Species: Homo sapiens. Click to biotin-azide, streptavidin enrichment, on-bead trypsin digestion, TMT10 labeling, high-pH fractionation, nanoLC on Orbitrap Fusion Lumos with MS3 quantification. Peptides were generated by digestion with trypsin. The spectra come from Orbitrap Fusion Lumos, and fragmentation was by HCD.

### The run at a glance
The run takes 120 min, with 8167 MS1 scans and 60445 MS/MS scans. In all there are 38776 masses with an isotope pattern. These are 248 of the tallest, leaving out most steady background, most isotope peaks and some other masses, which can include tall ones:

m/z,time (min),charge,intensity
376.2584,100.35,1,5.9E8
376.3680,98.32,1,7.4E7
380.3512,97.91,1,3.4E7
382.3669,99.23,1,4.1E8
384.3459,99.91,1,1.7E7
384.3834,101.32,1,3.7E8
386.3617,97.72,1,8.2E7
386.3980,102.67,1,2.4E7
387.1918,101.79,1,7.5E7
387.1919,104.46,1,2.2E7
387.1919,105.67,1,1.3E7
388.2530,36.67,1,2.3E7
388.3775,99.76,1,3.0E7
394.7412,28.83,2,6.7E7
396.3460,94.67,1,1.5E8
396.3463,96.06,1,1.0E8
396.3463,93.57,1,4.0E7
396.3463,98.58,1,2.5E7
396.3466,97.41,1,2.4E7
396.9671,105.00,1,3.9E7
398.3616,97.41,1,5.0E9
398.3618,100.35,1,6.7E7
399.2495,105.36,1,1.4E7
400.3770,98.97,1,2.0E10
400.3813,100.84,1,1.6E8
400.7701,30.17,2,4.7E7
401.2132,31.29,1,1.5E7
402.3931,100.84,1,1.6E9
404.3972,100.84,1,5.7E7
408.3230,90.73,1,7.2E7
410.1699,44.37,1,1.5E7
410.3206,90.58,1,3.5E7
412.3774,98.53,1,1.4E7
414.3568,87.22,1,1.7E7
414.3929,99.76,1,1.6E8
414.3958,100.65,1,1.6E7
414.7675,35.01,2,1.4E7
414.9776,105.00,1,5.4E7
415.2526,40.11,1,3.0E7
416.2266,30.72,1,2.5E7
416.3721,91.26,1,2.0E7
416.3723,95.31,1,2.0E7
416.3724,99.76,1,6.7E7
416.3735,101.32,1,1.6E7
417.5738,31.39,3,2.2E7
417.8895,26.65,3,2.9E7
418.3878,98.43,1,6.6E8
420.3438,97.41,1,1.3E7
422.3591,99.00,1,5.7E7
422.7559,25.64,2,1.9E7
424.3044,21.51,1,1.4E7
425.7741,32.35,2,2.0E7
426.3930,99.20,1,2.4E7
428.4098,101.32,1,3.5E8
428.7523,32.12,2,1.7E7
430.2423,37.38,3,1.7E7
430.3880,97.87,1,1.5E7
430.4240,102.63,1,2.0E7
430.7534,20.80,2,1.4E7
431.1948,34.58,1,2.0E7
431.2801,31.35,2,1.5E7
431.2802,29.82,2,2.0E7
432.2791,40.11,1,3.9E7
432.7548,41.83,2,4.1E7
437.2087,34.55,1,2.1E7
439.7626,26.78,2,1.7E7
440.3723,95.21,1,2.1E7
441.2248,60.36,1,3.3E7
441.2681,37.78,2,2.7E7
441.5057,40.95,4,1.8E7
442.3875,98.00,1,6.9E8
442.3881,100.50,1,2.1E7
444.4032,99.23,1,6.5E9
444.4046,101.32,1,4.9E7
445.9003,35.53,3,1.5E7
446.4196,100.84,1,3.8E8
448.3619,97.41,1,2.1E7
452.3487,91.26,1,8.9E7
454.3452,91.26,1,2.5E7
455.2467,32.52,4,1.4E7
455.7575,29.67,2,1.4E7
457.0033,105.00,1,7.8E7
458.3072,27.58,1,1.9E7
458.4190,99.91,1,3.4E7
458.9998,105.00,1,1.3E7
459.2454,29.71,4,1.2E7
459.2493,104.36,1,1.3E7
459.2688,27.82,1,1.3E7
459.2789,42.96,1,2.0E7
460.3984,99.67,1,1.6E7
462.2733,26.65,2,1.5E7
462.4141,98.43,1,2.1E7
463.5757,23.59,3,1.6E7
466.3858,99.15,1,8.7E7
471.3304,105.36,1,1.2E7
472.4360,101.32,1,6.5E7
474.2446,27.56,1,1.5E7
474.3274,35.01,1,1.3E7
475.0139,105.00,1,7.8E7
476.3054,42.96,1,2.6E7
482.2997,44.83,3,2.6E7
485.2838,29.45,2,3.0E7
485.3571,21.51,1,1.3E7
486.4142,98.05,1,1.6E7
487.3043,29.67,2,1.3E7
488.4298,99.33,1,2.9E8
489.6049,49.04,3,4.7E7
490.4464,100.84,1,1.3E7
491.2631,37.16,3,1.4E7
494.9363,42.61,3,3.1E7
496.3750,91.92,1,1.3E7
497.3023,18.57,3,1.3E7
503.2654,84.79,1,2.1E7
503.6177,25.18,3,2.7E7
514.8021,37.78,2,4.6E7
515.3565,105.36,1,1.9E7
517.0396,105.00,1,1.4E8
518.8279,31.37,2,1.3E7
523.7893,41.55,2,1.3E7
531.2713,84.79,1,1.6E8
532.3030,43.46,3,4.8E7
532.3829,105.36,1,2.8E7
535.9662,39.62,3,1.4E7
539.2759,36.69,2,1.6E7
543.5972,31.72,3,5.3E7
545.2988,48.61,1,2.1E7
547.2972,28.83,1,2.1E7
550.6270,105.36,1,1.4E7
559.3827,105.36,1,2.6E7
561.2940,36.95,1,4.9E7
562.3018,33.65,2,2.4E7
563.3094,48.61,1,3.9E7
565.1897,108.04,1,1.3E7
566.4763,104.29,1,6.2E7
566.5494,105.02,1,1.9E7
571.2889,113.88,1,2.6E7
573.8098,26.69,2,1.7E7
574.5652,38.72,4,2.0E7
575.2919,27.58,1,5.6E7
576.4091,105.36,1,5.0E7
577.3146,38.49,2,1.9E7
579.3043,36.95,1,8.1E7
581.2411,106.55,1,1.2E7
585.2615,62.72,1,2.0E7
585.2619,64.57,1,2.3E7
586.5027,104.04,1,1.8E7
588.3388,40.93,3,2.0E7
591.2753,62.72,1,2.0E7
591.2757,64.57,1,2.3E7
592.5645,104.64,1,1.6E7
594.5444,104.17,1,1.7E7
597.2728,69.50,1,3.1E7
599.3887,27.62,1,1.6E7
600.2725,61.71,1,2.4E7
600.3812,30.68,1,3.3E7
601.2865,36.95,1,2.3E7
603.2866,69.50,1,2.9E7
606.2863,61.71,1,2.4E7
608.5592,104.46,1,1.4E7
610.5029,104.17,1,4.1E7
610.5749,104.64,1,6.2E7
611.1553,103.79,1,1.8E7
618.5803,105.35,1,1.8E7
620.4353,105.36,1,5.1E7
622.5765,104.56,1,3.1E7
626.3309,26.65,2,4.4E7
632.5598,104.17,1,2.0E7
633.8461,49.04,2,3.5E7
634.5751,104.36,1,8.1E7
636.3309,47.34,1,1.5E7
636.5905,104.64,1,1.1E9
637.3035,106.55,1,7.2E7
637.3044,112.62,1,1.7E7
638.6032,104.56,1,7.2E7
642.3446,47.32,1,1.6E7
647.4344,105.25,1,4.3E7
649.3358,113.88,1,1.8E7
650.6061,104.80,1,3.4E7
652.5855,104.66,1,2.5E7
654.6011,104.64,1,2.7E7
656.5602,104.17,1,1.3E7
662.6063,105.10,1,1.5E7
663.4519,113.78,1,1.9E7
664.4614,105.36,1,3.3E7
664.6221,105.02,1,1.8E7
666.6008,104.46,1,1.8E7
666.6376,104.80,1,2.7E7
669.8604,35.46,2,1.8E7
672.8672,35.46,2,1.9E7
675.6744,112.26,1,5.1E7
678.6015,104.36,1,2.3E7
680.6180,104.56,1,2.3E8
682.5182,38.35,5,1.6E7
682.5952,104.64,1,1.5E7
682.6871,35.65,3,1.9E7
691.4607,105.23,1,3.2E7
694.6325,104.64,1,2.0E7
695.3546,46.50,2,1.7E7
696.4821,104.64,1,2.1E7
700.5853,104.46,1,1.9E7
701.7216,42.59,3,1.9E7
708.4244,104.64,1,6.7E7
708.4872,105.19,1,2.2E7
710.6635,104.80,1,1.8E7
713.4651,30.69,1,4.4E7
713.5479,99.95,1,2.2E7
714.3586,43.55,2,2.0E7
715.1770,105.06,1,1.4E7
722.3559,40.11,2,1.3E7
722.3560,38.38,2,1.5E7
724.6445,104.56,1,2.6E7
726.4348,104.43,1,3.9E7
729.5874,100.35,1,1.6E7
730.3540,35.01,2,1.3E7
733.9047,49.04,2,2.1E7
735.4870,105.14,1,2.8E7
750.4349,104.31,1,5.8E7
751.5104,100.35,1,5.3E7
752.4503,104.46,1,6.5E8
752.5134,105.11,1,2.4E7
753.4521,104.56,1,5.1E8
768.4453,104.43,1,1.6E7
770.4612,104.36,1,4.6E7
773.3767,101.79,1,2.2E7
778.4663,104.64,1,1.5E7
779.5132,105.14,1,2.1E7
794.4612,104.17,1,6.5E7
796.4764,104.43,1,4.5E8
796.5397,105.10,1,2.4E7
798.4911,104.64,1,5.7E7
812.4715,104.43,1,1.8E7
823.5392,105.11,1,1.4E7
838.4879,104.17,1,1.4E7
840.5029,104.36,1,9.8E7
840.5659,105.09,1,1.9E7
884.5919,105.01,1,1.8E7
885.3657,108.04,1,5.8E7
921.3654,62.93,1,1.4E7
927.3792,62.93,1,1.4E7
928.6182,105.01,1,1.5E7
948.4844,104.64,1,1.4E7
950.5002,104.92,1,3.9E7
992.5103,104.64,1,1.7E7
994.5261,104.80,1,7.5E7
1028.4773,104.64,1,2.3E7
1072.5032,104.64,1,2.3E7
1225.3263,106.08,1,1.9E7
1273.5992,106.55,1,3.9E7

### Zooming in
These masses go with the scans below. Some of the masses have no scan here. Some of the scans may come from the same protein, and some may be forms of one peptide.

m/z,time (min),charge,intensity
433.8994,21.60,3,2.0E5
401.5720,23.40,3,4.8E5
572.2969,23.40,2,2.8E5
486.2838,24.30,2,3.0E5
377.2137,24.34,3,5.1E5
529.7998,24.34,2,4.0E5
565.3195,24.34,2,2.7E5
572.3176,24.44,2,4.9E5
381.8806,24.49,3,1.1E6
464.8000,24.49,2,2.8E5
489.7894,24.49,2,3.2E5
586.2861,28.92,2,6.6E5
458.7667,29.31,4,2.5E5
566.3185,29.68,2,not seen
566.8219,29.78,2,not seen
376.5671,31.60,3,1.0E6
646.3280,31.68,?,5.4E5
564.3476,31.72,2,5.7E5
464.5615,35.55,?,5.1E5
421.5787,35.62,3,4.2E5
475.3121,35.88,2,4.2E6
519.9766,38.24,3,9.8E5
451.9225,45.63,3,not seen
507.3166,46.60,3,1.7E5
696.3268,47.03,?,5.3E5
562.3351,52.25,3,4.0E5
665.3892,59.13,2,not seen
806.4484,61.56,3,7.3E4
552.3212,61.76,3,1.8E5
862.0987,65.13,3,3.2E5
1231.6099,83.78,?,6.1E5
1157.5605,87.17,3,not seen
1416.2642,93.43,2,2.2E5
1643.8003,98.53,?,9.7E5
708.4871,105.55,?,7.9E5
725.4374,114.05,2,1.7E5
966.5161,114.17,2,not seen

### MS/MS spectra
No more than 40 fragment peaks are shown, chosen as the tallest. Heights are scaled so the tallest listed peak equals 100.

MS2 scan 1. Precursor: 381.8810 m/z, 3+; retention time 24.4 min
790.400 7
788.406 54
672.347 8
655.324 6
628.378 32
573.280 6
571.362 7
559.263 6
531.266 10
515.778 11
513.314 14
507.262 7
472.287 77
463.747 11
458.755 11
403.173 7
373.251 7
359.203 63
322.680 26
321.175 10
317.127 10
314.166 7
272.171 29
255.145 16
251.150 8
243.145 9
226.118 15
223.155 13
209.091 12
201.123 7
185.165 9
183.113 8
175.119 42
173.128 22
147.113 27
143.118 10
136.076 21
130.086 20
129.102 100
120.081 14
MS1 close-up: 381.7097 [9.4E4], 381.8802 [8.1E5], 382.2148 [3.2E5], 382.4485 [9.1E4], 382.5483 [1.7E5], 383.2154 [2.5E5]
Best candidate: LNKC(cam)GVISPR [99%]
Assignments:
ion	m/z
y4	472.29
y3	359.20
y7	788.41
y1	175.12
y6	628.38
y2	272.17
IS-CO internal	173.13
y2-NH3	255.15
y8++	458.76
y9++	515.78
C(cam)GV internal	317.13
NK internal	243.15
IS-H2O internal	183.11
b6	672.35
IS internal	201.12
y9-NH3++	507.26
NKC(cam) internal	403.17
b5	573.28
b6-NH3	655.32

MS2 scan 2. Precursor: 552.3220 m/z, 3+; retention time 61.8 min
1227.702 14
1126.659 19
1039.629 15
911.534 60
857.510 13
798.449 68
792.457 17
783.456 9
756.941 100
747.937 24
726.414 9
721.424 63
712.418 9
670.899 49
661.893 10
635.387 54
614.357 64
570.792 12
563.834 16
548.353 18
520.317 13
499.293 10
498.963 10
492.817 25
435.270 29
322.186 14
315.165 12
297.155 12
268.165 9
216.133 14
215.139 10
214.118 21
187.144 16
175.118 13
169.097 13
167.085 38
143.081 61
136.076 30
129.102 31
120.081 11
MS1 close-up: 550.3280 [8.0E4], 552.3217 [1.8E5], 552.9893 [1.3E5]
Best candidate: AAATLTSKLYSLLFR [99%]
Assignments:
ion	m/z
y13++	756.94
y6	798.45
y10++	614.36
y12++	721.42
b2	143.08
y7	911.53
y5	635.39
y11++	670.90
imm(Y)	136.08
y3	435.27
y13-H2O++	747.94
b3	214.12
y9	1126.66
y4	548.35
y14++	792.46
TL-CO internal	187.14
y9++	563.83
y8	1039.63
y2	322.19
y10	1227.70
SK internal	216.13
y1	175.12
b9	857.51
y8++	520.32
b4	315.17
b4-H2O	297.16
imm(F)	120.08
y11-H2O++	661.89
TL internal	215.14
y12-H2O++	712.42
b8-H2O	726.41
y14-H2O++	783.46

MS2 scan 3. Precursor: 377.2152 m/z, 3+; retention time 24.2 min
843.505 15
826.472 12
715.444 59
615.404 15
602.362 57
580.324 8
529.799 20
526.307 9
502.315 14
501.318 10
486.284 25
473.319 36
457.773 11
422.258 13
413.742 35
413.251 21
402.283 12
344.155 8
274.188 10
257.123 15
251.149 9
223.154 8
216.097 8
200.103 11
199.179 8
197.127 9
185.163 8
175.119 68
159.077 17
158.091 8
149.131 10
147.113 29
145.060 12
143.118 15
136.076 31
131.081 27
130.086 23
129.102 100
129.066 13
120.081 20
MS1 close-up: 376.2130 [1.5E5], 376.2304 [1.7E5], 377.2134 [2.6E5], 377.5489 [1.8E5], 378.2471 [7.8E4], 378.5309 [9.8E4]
Best candidate: ASGAQLEAKVR [99%]
Assignments:
ion	m/z
y1	175.12
y6	715.44
y5	602.36
y4	473.32
y7-NH3++	413.74
a2	131.08
y9++	486.28
y7-H2O++	413.25
y10++	529.80
b2	159.08
y7	843.51
GAQ internal	257.12
GA internal	129.07
y7++	422.26
SG internal	145.06
y7-NH3	826.47
y3	402.28
AQ internal	200.10
y8++	457.77
y2	274.19
b3	216.10
y1-NH3	158.09
SGAQ internal	344.16

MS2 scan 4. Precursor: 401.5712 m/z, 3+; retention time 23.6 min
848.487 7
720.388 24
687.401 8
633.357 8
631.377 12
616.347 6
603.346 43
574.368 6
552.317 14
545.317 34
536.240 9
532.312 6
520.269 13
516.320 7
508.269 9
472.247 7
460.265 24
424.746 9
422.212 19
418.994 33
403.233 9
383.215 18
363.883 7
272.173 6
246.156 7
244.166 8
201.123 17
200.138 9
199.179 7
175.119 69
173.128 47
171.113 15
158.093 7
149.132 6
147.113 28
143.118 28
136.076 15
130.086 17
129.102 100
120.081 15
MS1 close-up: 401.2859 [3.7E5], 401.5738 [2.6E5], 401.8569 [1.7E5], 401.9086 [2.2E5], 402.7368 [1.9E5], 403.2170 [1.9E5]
Best candidate: LGLAKSIHHAR [90%]
Assignments:
ion	m/z
y1	175.12
y10++	545.32
a2	143.12
y6	720.39
y8++	460.27
y3	383.22
b2	171.11
y4	520.27
y7++	424.75
y5	633.36
y1-NH3	158.09
y7	848.49
y10+++	363.88
y2	246.16

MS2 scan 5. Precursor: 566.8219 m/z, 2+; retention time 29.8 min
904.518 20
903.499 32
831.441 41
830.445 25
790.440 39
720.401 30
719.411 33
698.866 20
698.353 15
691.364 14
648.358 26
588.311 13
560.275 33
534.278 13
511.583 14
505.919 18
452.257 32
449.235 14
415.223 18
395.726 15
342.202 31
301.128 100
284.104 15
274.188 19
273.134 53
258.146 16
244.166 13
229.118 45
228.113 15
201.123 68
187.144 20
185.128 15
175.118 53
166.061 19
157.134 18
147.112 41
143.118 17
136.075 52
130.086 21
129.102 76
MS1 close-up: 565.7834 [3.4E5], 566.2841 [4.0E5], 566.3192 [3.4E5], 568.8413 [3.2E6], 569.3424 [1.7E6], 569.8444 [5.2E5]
Best candidate: DLLAAAKTGSGK with an M+1 precursor [99%]
Assignments:
ion	m/z
y1-H2O	129.10
a2	201.12
b2	229.12
y1	147.11
y9	790.44
b3	342.20
y1-NH3	130.09
y9++	395.73
y5	449.24

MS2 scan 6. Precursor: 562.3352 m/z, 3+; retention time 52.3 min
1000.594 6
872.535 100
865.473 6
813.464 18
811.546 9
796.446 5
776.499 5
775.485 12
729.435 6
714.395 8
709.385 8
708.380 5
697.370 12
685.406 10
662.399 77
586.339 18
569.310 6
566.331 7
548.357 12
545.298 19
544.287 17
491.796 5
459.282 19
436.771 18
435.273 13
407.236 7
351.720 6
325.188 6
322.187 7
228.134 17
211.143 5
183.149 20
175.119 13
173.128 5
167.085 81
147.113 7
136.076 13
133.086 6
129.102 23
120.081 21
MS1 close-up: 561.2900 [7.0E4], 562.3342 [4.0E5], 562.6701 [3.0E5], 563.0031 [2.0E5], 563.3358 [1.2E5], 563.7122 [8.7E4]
Best candidate: VQKVMVQPINLIFR [99%]
Assignments:
ion	m/z
y7	872.54
y5	662.40
imm(F)	120.08
PI-CO internal	183.15
y7++	436.77
b5	586.34
b7	813.46
b2	228.13
y3	435.27
y1	175.12
y4	548.36
y6	775.49
b6	685.41
b7++	407.24
y2	322.19
b5-NH3	569.31
y8	1000.59
y12++	729.44
VQP internal	325.19
b7-NH3	796.45
PI internal	211.14

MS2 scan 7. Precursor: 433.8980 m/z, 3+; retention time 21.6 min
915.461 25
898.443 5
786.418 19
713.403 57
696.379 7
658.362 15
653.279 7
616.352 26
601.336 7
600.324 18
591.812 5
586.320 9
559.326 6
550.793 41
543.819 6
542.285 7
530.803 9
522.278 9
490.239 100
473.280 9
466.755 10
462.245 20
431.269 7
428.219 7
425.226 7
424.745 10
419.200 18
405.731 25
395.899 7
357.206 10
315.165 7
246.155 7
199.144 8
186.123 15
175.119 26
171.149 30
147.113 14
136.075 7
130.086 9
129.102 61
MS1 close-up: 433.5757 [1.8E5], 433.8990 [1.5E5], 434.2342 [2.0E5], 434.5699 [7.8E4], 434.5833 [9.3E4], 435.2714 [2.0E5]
Best candidate: RDFAPPGQQKR [90%]
Assignments:
ion	m/z
b4	490.24
y6	713.40
y5	616.35
y1	175.12
y7++	405.73
a4	462.25
b3	419.20
y6++	357.21
y3	431.27
y6-NH3	696.38
precursor-NH3+++	428.22
y4	559.33
Likely interfering peptide: VVGKEQGQNLAR (3+, m/z 433.58): b2 199.14, y2 246.16, y4 473.28, y5 601.34, y6 658.36, y7 786.42, y8 915.46

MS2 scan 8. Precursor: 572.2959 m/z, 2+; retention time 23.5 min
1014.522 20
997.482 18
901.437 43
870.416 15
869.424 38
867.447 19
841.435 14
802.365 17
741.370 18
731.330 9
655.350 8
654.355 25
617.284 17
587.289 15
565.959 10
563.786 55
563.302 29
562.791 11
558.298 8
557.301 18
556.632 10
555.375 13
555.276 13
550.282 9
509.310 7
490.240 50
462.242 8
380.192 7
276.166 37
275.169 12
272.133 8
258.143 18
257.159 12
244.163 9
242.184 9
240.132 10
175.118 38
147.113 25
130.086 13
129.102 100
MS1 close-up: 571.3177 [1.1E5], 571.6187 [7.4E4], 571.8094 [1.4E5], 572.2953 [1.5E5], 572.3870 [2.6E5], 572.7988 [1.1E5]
Compared with scan 7, this peptide measures about 156.09 Da lighter. Recurring here: that scan's b4. Moved by the same mass: scan 7's y3 to 275.17 (y2 here), y6 to 557.30 (y5 here).
Best candidate: RDFAPPGQQK [99%]
Assignments:
ion	m/z
y1-H2O	129.10
precursor-NH3++	563.79
b4	490.24
b8	869.42
y1	147.11
y6	654.36
y2-NH3	258.14
b9	997.48
b7	741.37
y5	557.30
b5	587.29
a8	841.44
y1-NH3	130.09
y2	275.17
y2-H2O	257.16
a4	462.24
b2	272.13
PPGQ internal	380.19
Likely interfering peptide: KIVANPEDTR (2+, m/z 571.81): y1 175.12, b2 242.18, y2 276.17, y5 617.28, y6 731.33, y7 802.37, y8 901.44, y9 1014.52

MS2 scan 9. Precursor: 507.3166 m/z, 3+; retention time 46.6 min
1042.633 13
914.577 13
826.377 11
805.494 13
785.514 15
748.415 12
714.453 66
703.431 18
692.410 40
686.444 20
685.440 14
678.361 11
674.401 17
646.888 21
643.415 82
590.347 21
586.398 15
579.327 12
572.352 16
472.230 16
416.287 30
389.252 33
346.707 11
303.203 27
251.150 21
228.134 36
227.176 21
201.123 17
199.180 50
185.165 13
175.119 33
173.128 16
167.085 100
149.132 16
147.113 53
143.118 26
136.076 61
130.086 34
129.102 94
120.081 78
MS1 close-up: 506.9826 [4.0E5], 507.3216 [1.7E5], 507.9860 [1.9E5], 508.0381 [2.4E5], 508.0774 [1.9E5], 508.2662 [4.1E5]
Best candidate: LLIHQSLAGGIIGVK with an M+1 precursor [90%]
Assignments:
ion	m/z
y1-H2O	129.10
y7	643.42
y8	714.45
y1	147.11
a2	199.18
b6	692.41
GGI internal	228.13
y1-NH3	130.09
y4	416.29
y3	303.20
IH internal	251.15
y13++	646.89
y12++	590.35
b2	227.18
y14++	703.43
SL internal	201.12
b6-H2O	674.40
SL-CO internal	173.13
y6	586.40
b7	805.49
y11	1042.63
y10	914.58
b6++	346.71

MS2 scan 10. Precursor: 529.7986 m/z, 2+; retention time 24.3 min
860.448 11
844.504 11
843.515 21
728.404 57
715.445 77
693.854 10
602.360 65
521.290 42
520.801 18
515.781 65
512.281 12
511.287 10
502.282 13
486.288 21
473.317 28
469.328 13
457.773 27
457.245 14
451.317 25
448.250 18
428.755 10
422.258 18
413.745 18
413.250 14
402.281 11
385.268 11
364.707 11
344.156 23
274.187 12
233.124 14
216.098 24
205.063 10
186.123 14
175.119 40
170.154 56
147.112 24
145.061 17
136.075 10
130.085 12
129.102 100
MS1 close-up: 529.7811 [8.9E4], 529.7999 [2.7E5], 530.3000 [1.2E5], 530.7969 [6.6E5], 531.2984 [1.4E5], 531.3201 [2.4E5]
Compared with scan 3, this peptide measures about 71.04 Da lighter. The two peak together, so the shorter may have broken off the longer in the ion source. Recurring here: scan 3's y3, y4, y5, y6, y7, y7++, y8++ and y9++. Moved by the same mass: scan 3's b3 to 145.06 (b2 here).
Best candidate: SGAQLEAKVR [99%]
Assignments:
ion	m/z
y6	715.45
y5	602.36
precursor-NH3++	521.29
y1	175.12
y4	473.32
y8++	457.77
b3	216.10
b4	344.16
y9++	486.29
y7	843.52
precursor-H2O++	520.80
y7++	422.26
y7-NH3++	413.75
b2	145.06
b5	457.25
y7-H2O++	413.25
y2	274.19
y3	402.28

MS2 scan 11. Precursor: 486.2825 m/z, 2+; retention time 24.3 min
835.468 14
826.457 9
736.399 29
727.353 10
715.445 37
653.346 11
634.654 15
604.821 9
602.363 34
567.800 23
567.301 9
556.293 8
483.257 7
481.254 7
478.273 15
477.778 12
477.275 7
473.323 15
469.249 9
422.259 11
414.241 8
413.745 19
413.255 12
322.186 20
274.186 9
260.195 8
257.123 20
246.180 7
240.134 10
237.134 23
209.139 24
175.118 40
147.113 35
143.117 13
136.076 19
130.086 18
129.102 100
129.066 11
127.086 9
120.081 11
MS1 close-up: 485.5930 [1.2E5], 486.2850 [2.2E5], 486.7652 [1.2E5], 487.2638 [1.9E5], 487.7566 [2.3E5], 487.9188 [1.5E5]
Compared with scan 10, the neutral mass is about 87.03 Da lighter. Shared peaks include that scan's y1, y2, y4, y5, y6 and y7++. Shifted by that mass: that scan's b3 to 129.07 (b2 here), b4 to 257.12 (b3 here).
Best candidate: GAQLEAKVR [99%]
Assignments:
ion	m/z
y1	175.12
y6	715.45
y5	602.36
b3	257.12
y7-NH3++	413.75
y4	473.32
precursor-NH3++	477.78
y7-H2O++	413.26
y7++	422.26
b2	129.07
y2	274.19
precursor-H2O++	477.28

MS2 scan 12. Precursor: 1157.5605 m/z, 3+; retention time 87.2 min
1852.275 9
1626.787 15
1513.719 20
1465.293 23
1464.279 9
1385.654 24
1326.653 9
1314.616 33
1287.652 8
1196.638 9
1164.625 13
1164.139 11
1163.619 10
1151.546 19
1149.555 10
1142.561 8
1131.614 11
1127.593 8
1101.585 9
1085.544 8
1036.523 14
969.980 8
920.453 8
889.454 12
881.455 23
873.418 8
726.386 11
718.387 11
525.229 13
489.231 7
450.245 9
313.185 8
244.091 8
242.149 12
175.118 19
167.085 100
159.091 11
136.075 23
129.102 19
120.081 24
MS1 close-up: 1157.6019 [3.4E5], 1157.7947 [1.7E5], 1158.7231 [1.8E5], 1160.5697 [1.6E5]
Best candidate: LKSPEGM(ox)SLAEFFYQVLQAYDFYYLFQR with an M+1 precursor [75%] / LKSPEGM(ox)SLAEFFYQ(deam)VLQAYDFYYLFQR [15%]
Assignments for the leading candidate:
ion	m/z
y9	1314.62
y10	1385.65
imm(F)	120.08
imm(Y)	136.08
y11	1513.72
y1	175.12
y8	1151.55
y12	1626.79
y7	1036.52
y6	889.45
y5	726.39
y3	450.25
KSP internal	313.19
b17-H2O++	969.98

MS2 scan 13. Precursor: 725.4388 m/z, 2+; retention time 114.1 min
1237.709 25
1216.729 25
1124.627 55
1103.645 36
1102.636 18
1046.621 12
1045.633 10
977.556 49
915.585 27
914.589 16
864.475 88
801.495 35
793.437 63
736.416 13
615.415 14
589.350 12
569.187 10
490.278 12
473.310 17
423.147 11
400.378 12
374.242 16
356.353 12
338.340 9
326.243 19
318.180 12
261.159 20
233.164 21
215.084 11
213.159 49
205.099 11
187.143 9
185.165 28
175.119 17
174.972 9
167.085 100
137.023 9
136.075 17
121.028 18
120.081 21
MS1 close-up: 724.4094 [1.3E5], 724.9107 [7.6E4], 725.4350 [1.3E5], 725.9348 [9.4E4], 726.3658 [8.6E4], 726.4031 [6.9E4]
Best candidate: LVIFLAGFVALMR [90%]
Assignments:
ion	m/z
y8	864.48
y7	793.44
y10	1124.63
y9	977.56
b2	213.16
a2	185.17
y11	1237.71
imm(F)	120.08
IF-CO internal	233.16
IF internal	261.16
b3	326.24
b4	473.31
y1	175.12
IFL internal	374.24
y6	736.42
y5	589.35
FVA internal	318.18
y4	490.28
GF internal	205.10

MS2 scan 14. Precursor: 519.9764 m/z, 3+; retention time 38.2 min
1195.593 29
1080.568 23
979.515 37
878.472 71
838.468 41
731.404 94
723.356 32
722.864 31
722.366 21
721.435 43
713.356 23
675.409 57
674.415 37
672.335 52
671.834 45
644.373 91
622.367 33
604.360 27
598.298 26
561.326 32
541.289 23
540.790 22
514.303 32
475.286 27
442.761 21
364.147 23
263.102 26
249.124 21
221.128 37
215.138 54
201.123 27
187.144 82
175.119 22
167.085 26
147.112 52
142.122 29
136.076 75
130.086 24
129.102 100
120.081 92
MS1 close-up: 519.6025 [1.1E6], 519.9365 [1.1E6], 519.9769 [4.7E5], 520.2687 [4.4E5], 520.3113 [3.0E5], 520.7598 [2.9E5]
Best candidate: SGLKKQELLEALTK [60%] / other [40%]
Assignments:
ion	m/z
y1-H2O	129.10
y1	147.11
y6	674.42
y5	561.33
precursor-NH3+++	514.30
y1-NH3	130.09
b8++	442.76
Likely interfering peptide: LTFDTTFSPNTGKK (3+, m/z 519.60): b2 215.14, y6 644.37, y7 731.40, y8 878.47, y9 979.52, y10 1080.57, y11 1195.59

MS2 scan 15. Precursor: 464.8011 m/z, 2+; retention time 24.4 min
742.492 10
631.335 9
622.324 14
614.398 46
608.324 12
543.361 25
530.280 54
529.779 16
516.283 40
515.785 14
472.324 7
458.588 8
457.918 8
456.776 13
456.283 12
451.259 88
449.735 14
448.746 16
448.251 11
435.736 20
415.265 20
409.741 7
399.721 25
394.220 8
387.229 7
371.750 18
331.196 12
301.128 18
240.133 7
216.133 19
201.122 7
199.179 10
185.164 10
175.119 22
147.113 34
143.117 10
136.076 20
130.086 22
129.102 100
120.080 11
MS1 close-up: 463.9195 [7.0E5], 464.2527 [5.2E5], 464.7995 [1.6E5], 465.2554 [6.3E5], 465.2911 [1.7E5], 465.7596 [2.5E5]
Best candidate: VSKAAILAR [99%]
Assignments:
ion	m/z
y6	614.40
y5	543.36
y1	175.12
y8++	415.27
y7++	371.75
precursor-NH3++	456.28
y7	742.49
y4	472.32

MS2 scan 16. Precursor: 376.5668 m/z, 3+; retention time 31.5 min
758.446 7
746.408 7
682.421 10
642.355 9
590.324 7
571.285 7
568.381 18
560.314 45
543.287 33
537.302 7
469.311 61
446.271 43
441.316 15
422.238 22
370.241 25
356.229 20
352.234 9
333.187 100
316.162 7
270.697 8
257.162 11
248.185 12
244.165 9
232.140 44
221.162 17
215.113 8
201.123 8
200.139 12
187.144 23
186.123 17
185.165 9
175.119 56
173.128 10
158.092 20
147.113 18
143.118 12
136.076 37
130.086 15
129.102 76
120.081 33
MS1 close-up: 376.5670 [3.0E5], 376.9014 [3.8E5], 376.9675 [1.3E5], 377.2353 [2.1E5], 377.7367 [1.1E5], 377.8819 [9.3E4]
Best candidate: AGKIVVNLTGR [99%]
Assignments:
ion	m/z
y3	333.19
b5	469.31
y1	175.12
y5	560.31
y2	232.14
y4	446.27
b3-H2O++	120.08
y5-NH3	543.29
b4	370.24
y1-NH3	158.09
b6	568.38
GK internal	186.12
a5	441.32
b3	257.16
b7	682.42
y6-NH3	642.36
b4-H2O	352.23
y2-NH3	215.11
y7	758.45
y3-NH3	316.16

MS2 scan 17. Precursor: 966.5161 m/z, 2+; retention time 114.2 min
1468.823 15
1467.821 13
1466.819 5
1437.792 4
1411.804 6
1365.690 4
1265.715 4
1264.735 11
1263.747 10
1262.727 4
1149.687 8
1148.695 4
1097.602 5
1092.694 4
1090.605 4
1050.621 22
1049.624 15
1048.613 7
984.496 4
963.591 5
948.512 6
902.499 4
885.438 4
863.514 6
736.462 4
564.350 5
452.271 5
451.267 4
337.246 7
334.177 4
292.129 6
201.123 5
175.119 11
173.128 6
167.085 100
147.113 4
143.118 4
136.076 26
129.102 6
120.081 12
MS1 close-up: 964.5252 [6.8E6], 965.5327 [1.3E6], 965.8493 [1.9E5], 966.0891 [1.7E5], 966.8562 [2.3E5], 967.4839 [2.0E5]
Best candidate: TSTFALTIIVGVMFFER [80%] / other [20%]
Assignments:
ion	m/z
imm(F)	120.08
y1	175.12
y9	1097.60
y7	885.44
y8	984.50

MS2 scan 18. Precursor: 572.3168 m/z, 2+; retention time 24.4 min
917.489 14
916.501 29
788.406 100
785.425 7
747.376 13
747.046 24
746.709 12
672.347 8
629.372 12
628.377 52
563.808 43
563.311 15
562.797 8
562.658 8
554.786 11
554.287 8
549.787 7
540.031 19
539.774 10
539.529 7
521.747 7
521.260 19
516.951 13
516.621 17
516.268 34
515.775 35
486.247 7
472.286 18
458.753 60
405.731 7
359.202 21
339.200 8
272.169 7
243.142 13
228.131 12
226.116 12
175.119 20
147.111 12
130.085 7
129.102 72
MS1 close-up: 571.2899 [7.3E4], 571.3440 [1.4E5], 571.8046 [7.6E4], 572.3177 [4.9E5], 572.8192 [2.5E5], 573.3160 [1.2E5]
Same neutral mass as scan 1, at another charge and at about the same time. Recurring here: that scan's y1, y2, y3, y4, y6, y7, y8++ and y9++.
Best candidate: LNKC(cam)GVISPR [99%]
Assignments:
ion	m/z
y7	788.41
y8++	458.75
y6	628.38
precursor-NH3++	563.81
y9++	515.78
y8	916.50
y3	359.20
y1	175.12
y4	472.29
precursor-H2O++	563.31
NK internal	243.14
b2	228.13
b3-NH3	339.20
b6	672.35
y2	272.17
b7	785.43

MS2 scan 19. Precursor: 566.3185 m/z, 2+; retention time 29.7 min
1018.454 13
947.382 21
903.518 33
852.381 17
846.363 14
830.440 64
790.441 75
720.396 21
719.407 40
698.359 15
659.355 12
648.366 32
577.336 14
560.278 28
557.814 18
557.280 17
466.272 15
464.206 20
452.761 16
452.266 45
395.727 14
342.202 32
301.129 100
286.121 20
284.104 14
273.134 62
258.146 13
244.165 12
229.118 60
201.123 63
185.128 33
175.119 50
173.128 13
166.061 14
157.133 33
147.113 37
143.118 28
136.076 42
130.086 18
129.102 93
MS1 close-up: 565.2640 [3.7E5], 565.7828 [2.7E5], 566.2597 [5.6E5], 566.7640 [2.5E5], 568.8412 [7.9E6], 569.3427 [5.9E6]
Best candidate: DLLAAAKTGSGK [99%]
Assignments:
ion	m/z
y1-H2O	129.10
y9	790.44
a2	201.12
b2	229.12
y10++	452.27
y8	719.41
y1	147.11
y10	903.52
b3	342.20
y7	648.37
precursor-NH3++	557.81
y1-NH3	130.09
y9++	395.73
y6	577.34

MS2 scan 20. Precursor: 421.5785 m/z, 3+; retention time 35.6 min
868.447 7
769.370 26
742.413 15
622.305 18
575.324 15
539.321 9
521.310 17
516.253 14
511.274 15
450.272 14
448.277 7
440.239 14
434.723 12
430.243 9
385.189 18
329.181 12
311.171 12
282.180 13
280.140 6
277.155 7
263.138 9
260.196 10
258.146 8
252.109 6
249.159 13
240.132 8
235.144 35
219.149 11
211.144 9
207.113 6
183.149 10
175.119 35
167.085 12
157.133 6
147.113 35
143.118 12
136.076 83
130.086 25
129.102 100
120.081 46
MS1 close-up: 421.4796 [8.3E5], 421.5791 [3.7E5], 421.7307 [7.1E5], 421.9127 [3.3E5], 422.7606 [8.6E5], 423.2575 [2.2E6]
Best candidate: IKAAHFFSTLK [99%]
Assignments:
ion	m/z
y1-H2O	129.10
imm(F)	120.08
y1	147.11
y1-NH3	130.09
y6	742.41
y9++	511.27
y10++	575.32
y7++	440.24
y2	260.20
y4	448.28
AAH internal	280.14

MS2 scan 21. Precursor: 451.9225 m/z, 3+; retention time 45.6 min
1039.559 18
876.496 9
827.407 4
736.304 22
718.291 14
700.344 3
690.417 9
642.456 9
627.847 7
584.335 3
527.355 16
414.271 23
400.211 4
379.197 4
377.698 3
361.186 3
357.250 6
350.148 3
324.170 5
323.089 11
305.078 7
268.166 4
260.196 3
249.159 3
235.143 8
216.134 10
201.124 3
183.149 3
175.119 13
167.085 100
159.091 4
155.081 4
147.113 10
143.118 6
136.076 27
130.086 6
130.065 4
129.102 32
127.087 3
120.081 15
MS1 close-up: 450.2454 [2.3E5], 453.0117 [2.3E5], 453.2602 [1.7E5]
Best candidate: VSKYWYLGPLK [99%]
Assignments:
ion	m/z
y1-H2O	129.10
imm(Y)	136.08
y4	414.27
y8	1039.56
y5	527.36
y1	147.11
y7	876.50
y6	690.42
y10++	627.85
y3	357.25
y1-NH3	130.09
imm(W)	159.09
SKY internal	379.20
LGP internal	268.17
b6	827.41
y2	260.20
y9++	584.34
SKY-H2O internal	361.19

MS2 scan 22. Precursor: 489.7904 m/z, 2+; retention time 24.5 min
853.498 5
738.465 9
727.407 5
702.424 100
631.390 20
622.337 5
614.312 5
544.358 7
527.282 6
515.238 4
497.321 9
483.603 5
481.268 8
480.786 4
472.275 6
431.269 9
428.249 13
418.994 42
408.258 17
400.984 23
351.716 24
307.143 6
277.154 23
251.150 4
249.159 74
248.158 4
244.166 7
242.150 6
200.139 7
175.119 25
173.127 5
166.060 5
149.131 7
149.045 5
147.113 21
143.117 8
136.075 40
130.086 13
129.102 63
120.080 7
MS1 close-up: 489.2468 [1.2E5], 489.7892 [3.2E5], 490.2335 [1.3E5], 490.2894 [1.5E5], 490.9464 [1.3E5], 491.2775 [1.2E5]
Best candidate: YIASLKQR [99%]
Assignments:
ion	m/z
y6	702.42
a2	249.16
imm(Y)	136.08
y1	175.12
y6++	351.72
b2	277.15
y5	631.39
y7++	408.26
y3	431.27
y4	544.36
precursor-H2O++	480.79

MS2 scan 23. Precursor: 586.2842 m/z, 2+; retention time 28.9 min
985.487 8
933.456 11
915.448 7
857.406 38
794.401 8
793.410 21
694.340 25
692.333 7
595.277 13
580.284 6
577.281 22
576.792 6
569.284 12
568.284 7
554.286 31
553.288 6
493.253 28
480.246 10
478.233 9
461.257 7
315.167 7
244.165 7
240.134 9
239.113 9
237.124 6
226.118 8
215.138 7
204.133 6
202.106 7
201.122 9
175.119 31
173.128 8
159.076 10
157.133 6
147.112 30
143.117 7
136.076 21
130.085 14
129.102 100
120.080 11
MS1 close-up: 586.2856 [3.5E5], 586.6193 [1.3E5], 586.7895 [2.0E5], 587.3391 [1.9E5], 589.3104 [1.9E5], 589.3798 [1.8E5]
Best candidate: KGEFETGFEK [50%] / other [50%]
Assignments:
ion	m/z
y1-H2O	129.10
y7	857.41
y1	147.11
precursor-H2O++	577.28
y1-NH3	130.09
imm(F)	120.08
y4	480.25
b6	692.33
b3	315.17

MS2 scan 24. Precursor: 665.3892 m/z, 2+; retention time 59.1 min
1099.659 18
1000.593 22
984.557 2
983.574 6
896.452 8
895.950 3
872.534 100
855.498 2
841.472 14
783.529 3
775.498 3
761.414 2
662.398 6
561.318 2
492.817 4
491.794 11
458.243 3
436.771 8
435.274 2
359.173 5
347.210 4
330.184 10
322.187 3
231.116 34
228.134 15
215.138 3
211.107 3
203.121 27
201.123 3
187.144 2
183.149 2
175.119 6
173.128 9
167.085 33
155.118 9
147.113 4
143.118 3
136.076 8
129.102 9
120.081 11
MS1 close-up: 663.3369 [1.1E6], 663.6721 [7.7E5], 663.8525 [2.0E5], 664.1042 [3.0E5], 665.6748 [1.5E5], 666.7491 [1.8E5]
Relative to scan 6, the neutral mass is about 355.22 Da lighter. Recurring here: scan 6's y1, y2, y3, y5, y7, y7++ and y8. Shifted by that mass: scan 6's b5 to 231.12 (b2 here), b6 to 330.18 (b3 here), b7 to 458.24 (b4 here).
Best candidate: VMVQPINLIFR [99%]
Assignments:
ion	m/z
y7	872.53
b2	231.12
a2	203.12
y8	1000.59
y9	1099.66
VQ internal	228.13
imm(F)	120.08
b3	330.18
y7++	436.77
y5	662.40
y1	175.12
y8-NH3	983.57
MVQ internal	359.17
y2	322.19
b4	458.24
y3	435.27

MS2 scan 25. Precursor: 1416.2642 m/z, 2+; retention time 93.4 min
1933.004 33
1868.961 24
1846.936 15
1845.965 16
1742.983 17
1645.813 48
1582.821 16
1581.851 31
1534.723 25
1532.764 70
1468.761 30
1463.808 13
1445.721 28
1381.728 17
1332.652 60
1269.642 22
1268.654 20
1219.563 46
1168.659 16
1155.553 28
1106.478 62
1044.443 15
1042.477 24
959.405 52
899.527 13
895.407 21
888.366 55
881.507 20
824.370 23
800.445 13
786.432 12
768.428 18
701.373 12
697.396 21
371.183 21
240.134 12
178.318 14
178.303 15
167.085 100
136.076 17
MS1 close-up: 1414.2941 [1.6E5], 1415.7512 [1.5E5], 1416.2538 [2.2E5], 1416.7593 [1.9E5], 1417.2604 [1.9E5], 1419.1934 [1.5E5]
Best candidate: VVGTGTSLALSSLLSLLLFAGMQM(ox)YSR [55%] / VVGTGTSLALSSLLSLLLFAGM(ox)QMYSR [35%]
Assignments for the leading candidate:
ion	m/z
y13	1532.76
y9	1106.48
y11	1332.65
y7	888.37
y8	959.41
y14	1645.81
y10	1219.56
y17	1933.00
y14-CH4SO	1581.85
y13-CH4SO	1468.76
y12	1445.72
y9-CH4SO	1042.48
y7-CH4SO	824.37
b8-H2O	697.40
y8-CH4SO	895.41
b10-H2O	881.51
y11-CH4SO	1268.65
b9-H2O	768.43
imm(Y)	136.08
y12-CH4SO	1381.73
y16	1845.97
b13-H2O	1168.66
b10	899.53
b9	786.43

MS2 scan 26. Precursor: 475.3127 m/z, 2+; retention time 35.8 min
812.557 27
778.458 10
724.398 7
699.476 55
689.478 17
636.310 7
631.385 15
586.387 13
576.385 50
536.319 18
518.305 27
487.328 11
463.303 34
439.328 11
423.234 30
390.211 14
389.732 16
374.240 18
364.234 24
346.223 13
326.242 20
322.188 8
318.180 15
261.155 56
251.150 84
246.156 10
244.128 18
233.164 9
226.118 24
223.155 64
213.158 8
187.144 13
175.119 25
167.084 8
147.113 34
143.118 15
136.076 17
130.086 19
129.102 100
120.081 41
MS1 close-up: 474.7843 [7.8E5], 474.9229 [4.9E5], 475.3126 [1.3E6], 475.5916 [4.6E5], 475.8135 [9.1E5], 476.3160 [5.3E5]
Best candidate: HLIVLINK [99%]
Assignments:
ion	m/z
y1-H2O	129.10
b2	251.15
a2	223.16
y2	261.16
y6	699.48
b5	576.39
y1	147.11
b4	463.30
y7	812.56
b3	364.23
LIV internal	326.24
y1-NH3	130.09
y2-NH3	244.13
y3	374.24
b3-H2O	346.22
y5	586.39
y4	487.33
LIVL internal	439.33
IV internal	213.16

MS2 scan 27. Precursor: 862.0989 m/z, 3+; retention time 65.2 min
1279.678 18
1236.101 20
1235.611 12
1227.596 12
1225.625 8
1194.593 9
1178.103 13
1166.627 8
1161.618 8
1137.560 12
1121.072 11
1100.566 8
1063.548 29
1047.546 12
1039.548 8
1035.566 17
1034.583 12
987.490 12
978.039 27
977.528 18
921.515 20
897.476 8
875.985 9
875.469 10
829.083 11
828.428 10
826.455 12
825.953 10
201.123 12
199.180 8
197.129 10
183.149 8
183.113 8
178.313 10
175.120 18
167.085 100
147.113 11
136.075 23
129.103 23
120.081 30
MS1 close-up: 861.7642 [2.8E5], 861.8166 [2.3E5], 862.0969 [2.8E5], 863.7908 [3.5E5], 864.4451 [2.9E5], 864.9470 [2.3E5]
Best candidate: VPLSEFDFSWSKISDIQSQLEK with an M+1 precursor [45%] / VPLSEFDFSWSKISDIQ(deam)SQLEK [5%] / VPLSEFDFSWSKISDIQSQ(deam)LEK [5%] / other [45%]
Assignments for the leading candidate:
ion	m/z
imm(F)	120.08
y1-H2O	129.10
y19++	1137.56
y9	1047.55
y1	147.11
b2	197.13

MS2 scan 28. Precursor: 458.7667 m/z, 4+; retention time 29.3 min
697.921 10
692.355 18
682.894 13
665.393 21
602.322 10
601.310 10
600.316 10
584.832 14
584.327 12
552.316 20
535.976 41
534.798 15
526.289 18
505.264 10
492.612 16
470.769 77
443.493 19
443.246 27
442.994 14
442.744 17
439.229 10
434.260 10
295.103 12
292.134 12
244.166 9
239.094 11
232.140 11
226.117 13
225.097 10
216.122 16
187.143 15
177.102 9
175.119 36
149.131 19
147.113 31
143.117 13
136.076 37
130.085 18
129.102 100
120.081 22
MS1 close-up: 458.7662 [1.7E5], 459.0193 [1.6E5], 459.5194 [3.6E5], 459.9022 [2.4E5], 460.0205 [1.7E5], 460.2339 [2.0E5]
Best candidate: SHTILLVQPTKRPEGR [99%]
Assignments:
ion	m/z
y8++	470.77
y1	175.12
b6	665.39
b5	552.32
y9-NH3++	526.29
y9++	534.80
y10++ M+1	584.83
y10++	584.33
y2	232.14
b4	439.23
b2	225.10

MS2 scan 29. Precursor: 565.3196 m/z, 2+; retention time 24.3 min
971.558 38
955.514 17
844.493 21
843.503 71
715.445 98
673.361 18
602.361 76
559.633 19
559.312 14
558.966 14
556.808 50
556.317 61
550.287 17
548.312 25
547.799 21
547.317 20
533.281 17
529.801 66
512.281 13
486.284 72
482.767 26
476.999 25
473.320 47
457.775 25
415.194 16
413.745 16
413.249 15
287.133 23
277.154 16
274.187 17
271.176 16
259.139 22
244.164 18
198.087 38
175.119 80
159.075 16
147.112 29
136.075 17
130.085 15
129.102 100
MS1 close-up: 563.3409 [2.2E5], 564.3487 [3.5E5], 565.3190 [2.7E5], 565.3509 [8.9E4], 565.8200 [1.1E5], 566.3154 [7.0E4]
Same neutral mass as scan 3, at another charge and at about the same time. Recurring here: scan 3's y2, y4, y5, y6, y7, y8++, y9++ and y10++.
Best candidate: ASGAQLEAKVR [99%]
Assignments:
ion	m/z
y6	715.45
y1	175.12
y5	602.36
y9++	486.28
y7	843.50
y10++	529.80
precursor-H2O++	556.32
precursor-NH3++	556.81
y4	473.32
y9	971.56
b3-H2O	198.09
y8++	457.78
b4	287.13
a4	259.14
b10	955.51
y2	274.19
y7-NH3++	413.75
b2	159.08
b5	415.19
y7-H2O++	413.25

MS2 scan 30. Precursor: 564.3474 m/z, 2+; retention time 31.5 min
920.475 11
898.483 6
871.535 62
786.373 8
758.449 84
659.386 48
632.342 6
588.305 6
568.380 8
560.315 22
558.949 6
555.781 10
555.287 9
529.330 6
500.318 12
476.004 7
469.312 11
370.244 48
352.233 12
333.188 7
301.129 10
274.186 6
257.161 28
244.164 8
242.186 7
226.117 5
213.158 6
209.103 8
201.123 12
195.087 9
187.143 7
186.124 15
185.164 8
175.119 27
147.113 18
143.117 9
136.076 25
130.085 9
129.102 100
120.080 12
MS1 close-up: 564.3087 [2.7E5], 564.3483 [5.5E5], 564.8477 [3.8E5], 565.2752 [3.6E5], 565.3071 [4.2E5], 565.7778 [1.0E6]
Same neutral mass as scan 16, in a different charge state and at about the same time. The peaks in common include scan 16's b3, b4, b5, b6, y1, y3, y5 and y7.
Best candidate: AGKIVVNLTGR [99%]
Assignments:
ion	m/z
y7	758.45
y8	871.54
y6	659.39
b4	370.24
b3	257.16
y1	175.12
y5	560.32
GK internal	186.12
y9++	500.32
b4-H2O	352.23
b5	469.31
b6	568.38
IV-CO internal	185.16
KI internal	242.19
y3	333.19
IV internal	213.16

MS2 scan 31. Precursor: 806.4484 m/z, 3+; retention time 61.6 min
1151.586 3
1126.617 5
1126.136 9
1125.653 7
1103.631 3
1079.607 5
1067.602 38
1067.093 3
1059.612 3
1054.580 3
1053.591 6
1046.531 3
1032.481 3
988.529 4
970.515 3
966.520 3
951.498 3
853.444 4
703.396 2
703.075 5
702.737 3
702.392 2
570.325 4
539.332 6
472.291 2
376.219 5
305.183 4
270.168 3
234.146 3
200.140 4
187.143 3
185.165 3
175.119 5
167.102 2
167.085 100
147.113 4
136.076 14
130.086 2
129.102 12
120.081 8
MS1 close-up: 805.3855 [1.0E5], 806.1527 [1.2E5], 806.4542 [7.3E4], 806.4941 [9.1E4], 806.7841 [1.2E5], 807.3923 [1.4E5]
Best candidate: WLVLRKPSPVADC(cam)LLM(ox)LVYK [15%] / IQVTPPGFQLVFLPFADDKRK with an M+1 precursor [15%] / IQVTPPGFQ(deam)LVFLPFADDKRK [5%] / other [65%]
Assignments for the leading candidate:
ion	m/z
imm(Y)	136.08
y1-H2O	129.10
b9++	539.33
y1	147.11
b18++	1054.58
y18++	1059.61
y1-NH3	130.09

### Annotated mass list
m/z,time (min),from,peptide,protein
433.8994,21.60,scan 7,RDFAPPGQQKR,TMEM109
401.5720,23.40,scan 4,LGLAKSIHHAR,RPS9
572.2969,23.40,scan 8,RDFAPPGQQK,TMEM109
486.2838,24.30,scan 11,GAQLEAKVR,TMEM109
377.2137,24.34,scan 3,ASGAQLEAKVR,TMEM109
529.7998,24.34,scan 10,SGAQLEAKVR,TMEM109
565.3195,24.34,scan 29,ASGAQLEAKVR,TMEM109
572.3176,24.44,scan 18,LNKC(cam)GVISPR,RPS15A
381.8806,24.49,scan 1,LNKC(cam)GVISPR,RPS15A
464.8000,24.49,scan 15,VSKAAILAR,SCD
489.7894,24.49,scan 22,YIASLKQR,PSMA7
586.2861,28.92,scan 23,KGEFETGFEK (only a guess),"GSPT2 (or a close relative), if the peptide is right"
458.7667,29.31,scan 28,SHTILLVQPTKRPEGR,ERH
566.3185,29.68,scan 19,DLLAAAKTGSGK,DDX18
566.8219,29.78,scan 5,DLLAAAKTGSGK with an M+1 precursor,DDX18
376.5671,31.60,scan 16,AGKIVVNLTGR,RPS15A
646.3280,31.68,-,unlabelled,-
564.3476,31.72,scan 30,AGKIVVNLTGR,RPS15A
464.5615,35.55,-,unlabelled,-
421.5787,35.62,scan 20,IKAAHFFSTLK,AGK
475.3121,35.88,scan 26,HLIVLINK,GSPT2 (or a close relative)
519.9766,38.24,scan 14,SGLKKQELLEALTK (uncertain),"XRCC6, if the peptide is right"
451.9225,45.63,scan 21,VSKYWYLGPLK,AGK
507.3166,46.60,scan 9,LLIHQSLAGGIIGVK with an M+1 precursor,HNRNPK
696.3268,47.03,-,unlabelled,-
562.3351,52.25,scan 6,VQKVMVQPINLIFR,SNRPE
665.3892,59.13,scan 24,VMVQPINLIFR,SNRPE
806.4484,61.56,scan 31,WLVLRKPSPVADC(cam)LLM(ox)LVYK (only a guess),-
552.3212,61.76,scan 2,AAATLTSKLYSLLFR,UQCR10
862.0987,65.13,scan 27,VPLSEFDFSWSKISDIQSQLEK with an M+1 precursor (only a guess),"DDX18, if the peptide is right"
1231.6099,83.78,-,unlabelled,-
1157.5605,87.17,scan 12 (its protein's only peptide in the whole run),LKSPEGM(ox)SLAEFFYQVLQAYDFYYLFQR with an M+1 precursor (uncertain),YARS2 (rests on one peptide)
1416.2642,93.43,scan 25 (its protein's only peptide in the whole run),VVGTGTSLALSSLLSLLLFAGMQM(ox)YSR (site uncertain),KRTCAP2 (rests on one peptide)
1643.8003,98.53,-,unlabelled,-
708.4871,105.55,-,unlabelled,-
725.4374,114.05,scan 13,LVIFLAGFVALMR,TMEM109
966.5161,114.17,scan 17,TSTFALTIIVGVMFFER (uncertain),"UQCR10, if the peptide is right"

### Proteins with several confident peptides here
- Scans 1, 16, 18 and 30: 2 peptides of Small ribosomal subunit protein uS8 (RPS15A, P62244). These scans cover residues 58-78 of its 130 residues.
- Scans 3, 7, 8, 10, 11, 13 and 29: 6 peptides of Voltage-gated monoatomic cation channel TMEM109 (TMEM109, Q9BVC6). These scans cover residues 37-47, 165-177 and 207-217 of its 243 residues.
- Scans 6 and 24: 2 peptides of Small nuclear ribonucleoprotein E (SNRPE, P62304). These scans cover residues 10-23 of its 92 residues.
- Scans 20 and 21: 2 peptides of Acylglycerol kinase, mitochondrial (AGK, Q53H12). These scans cover residues 221-242 of its 422 residues.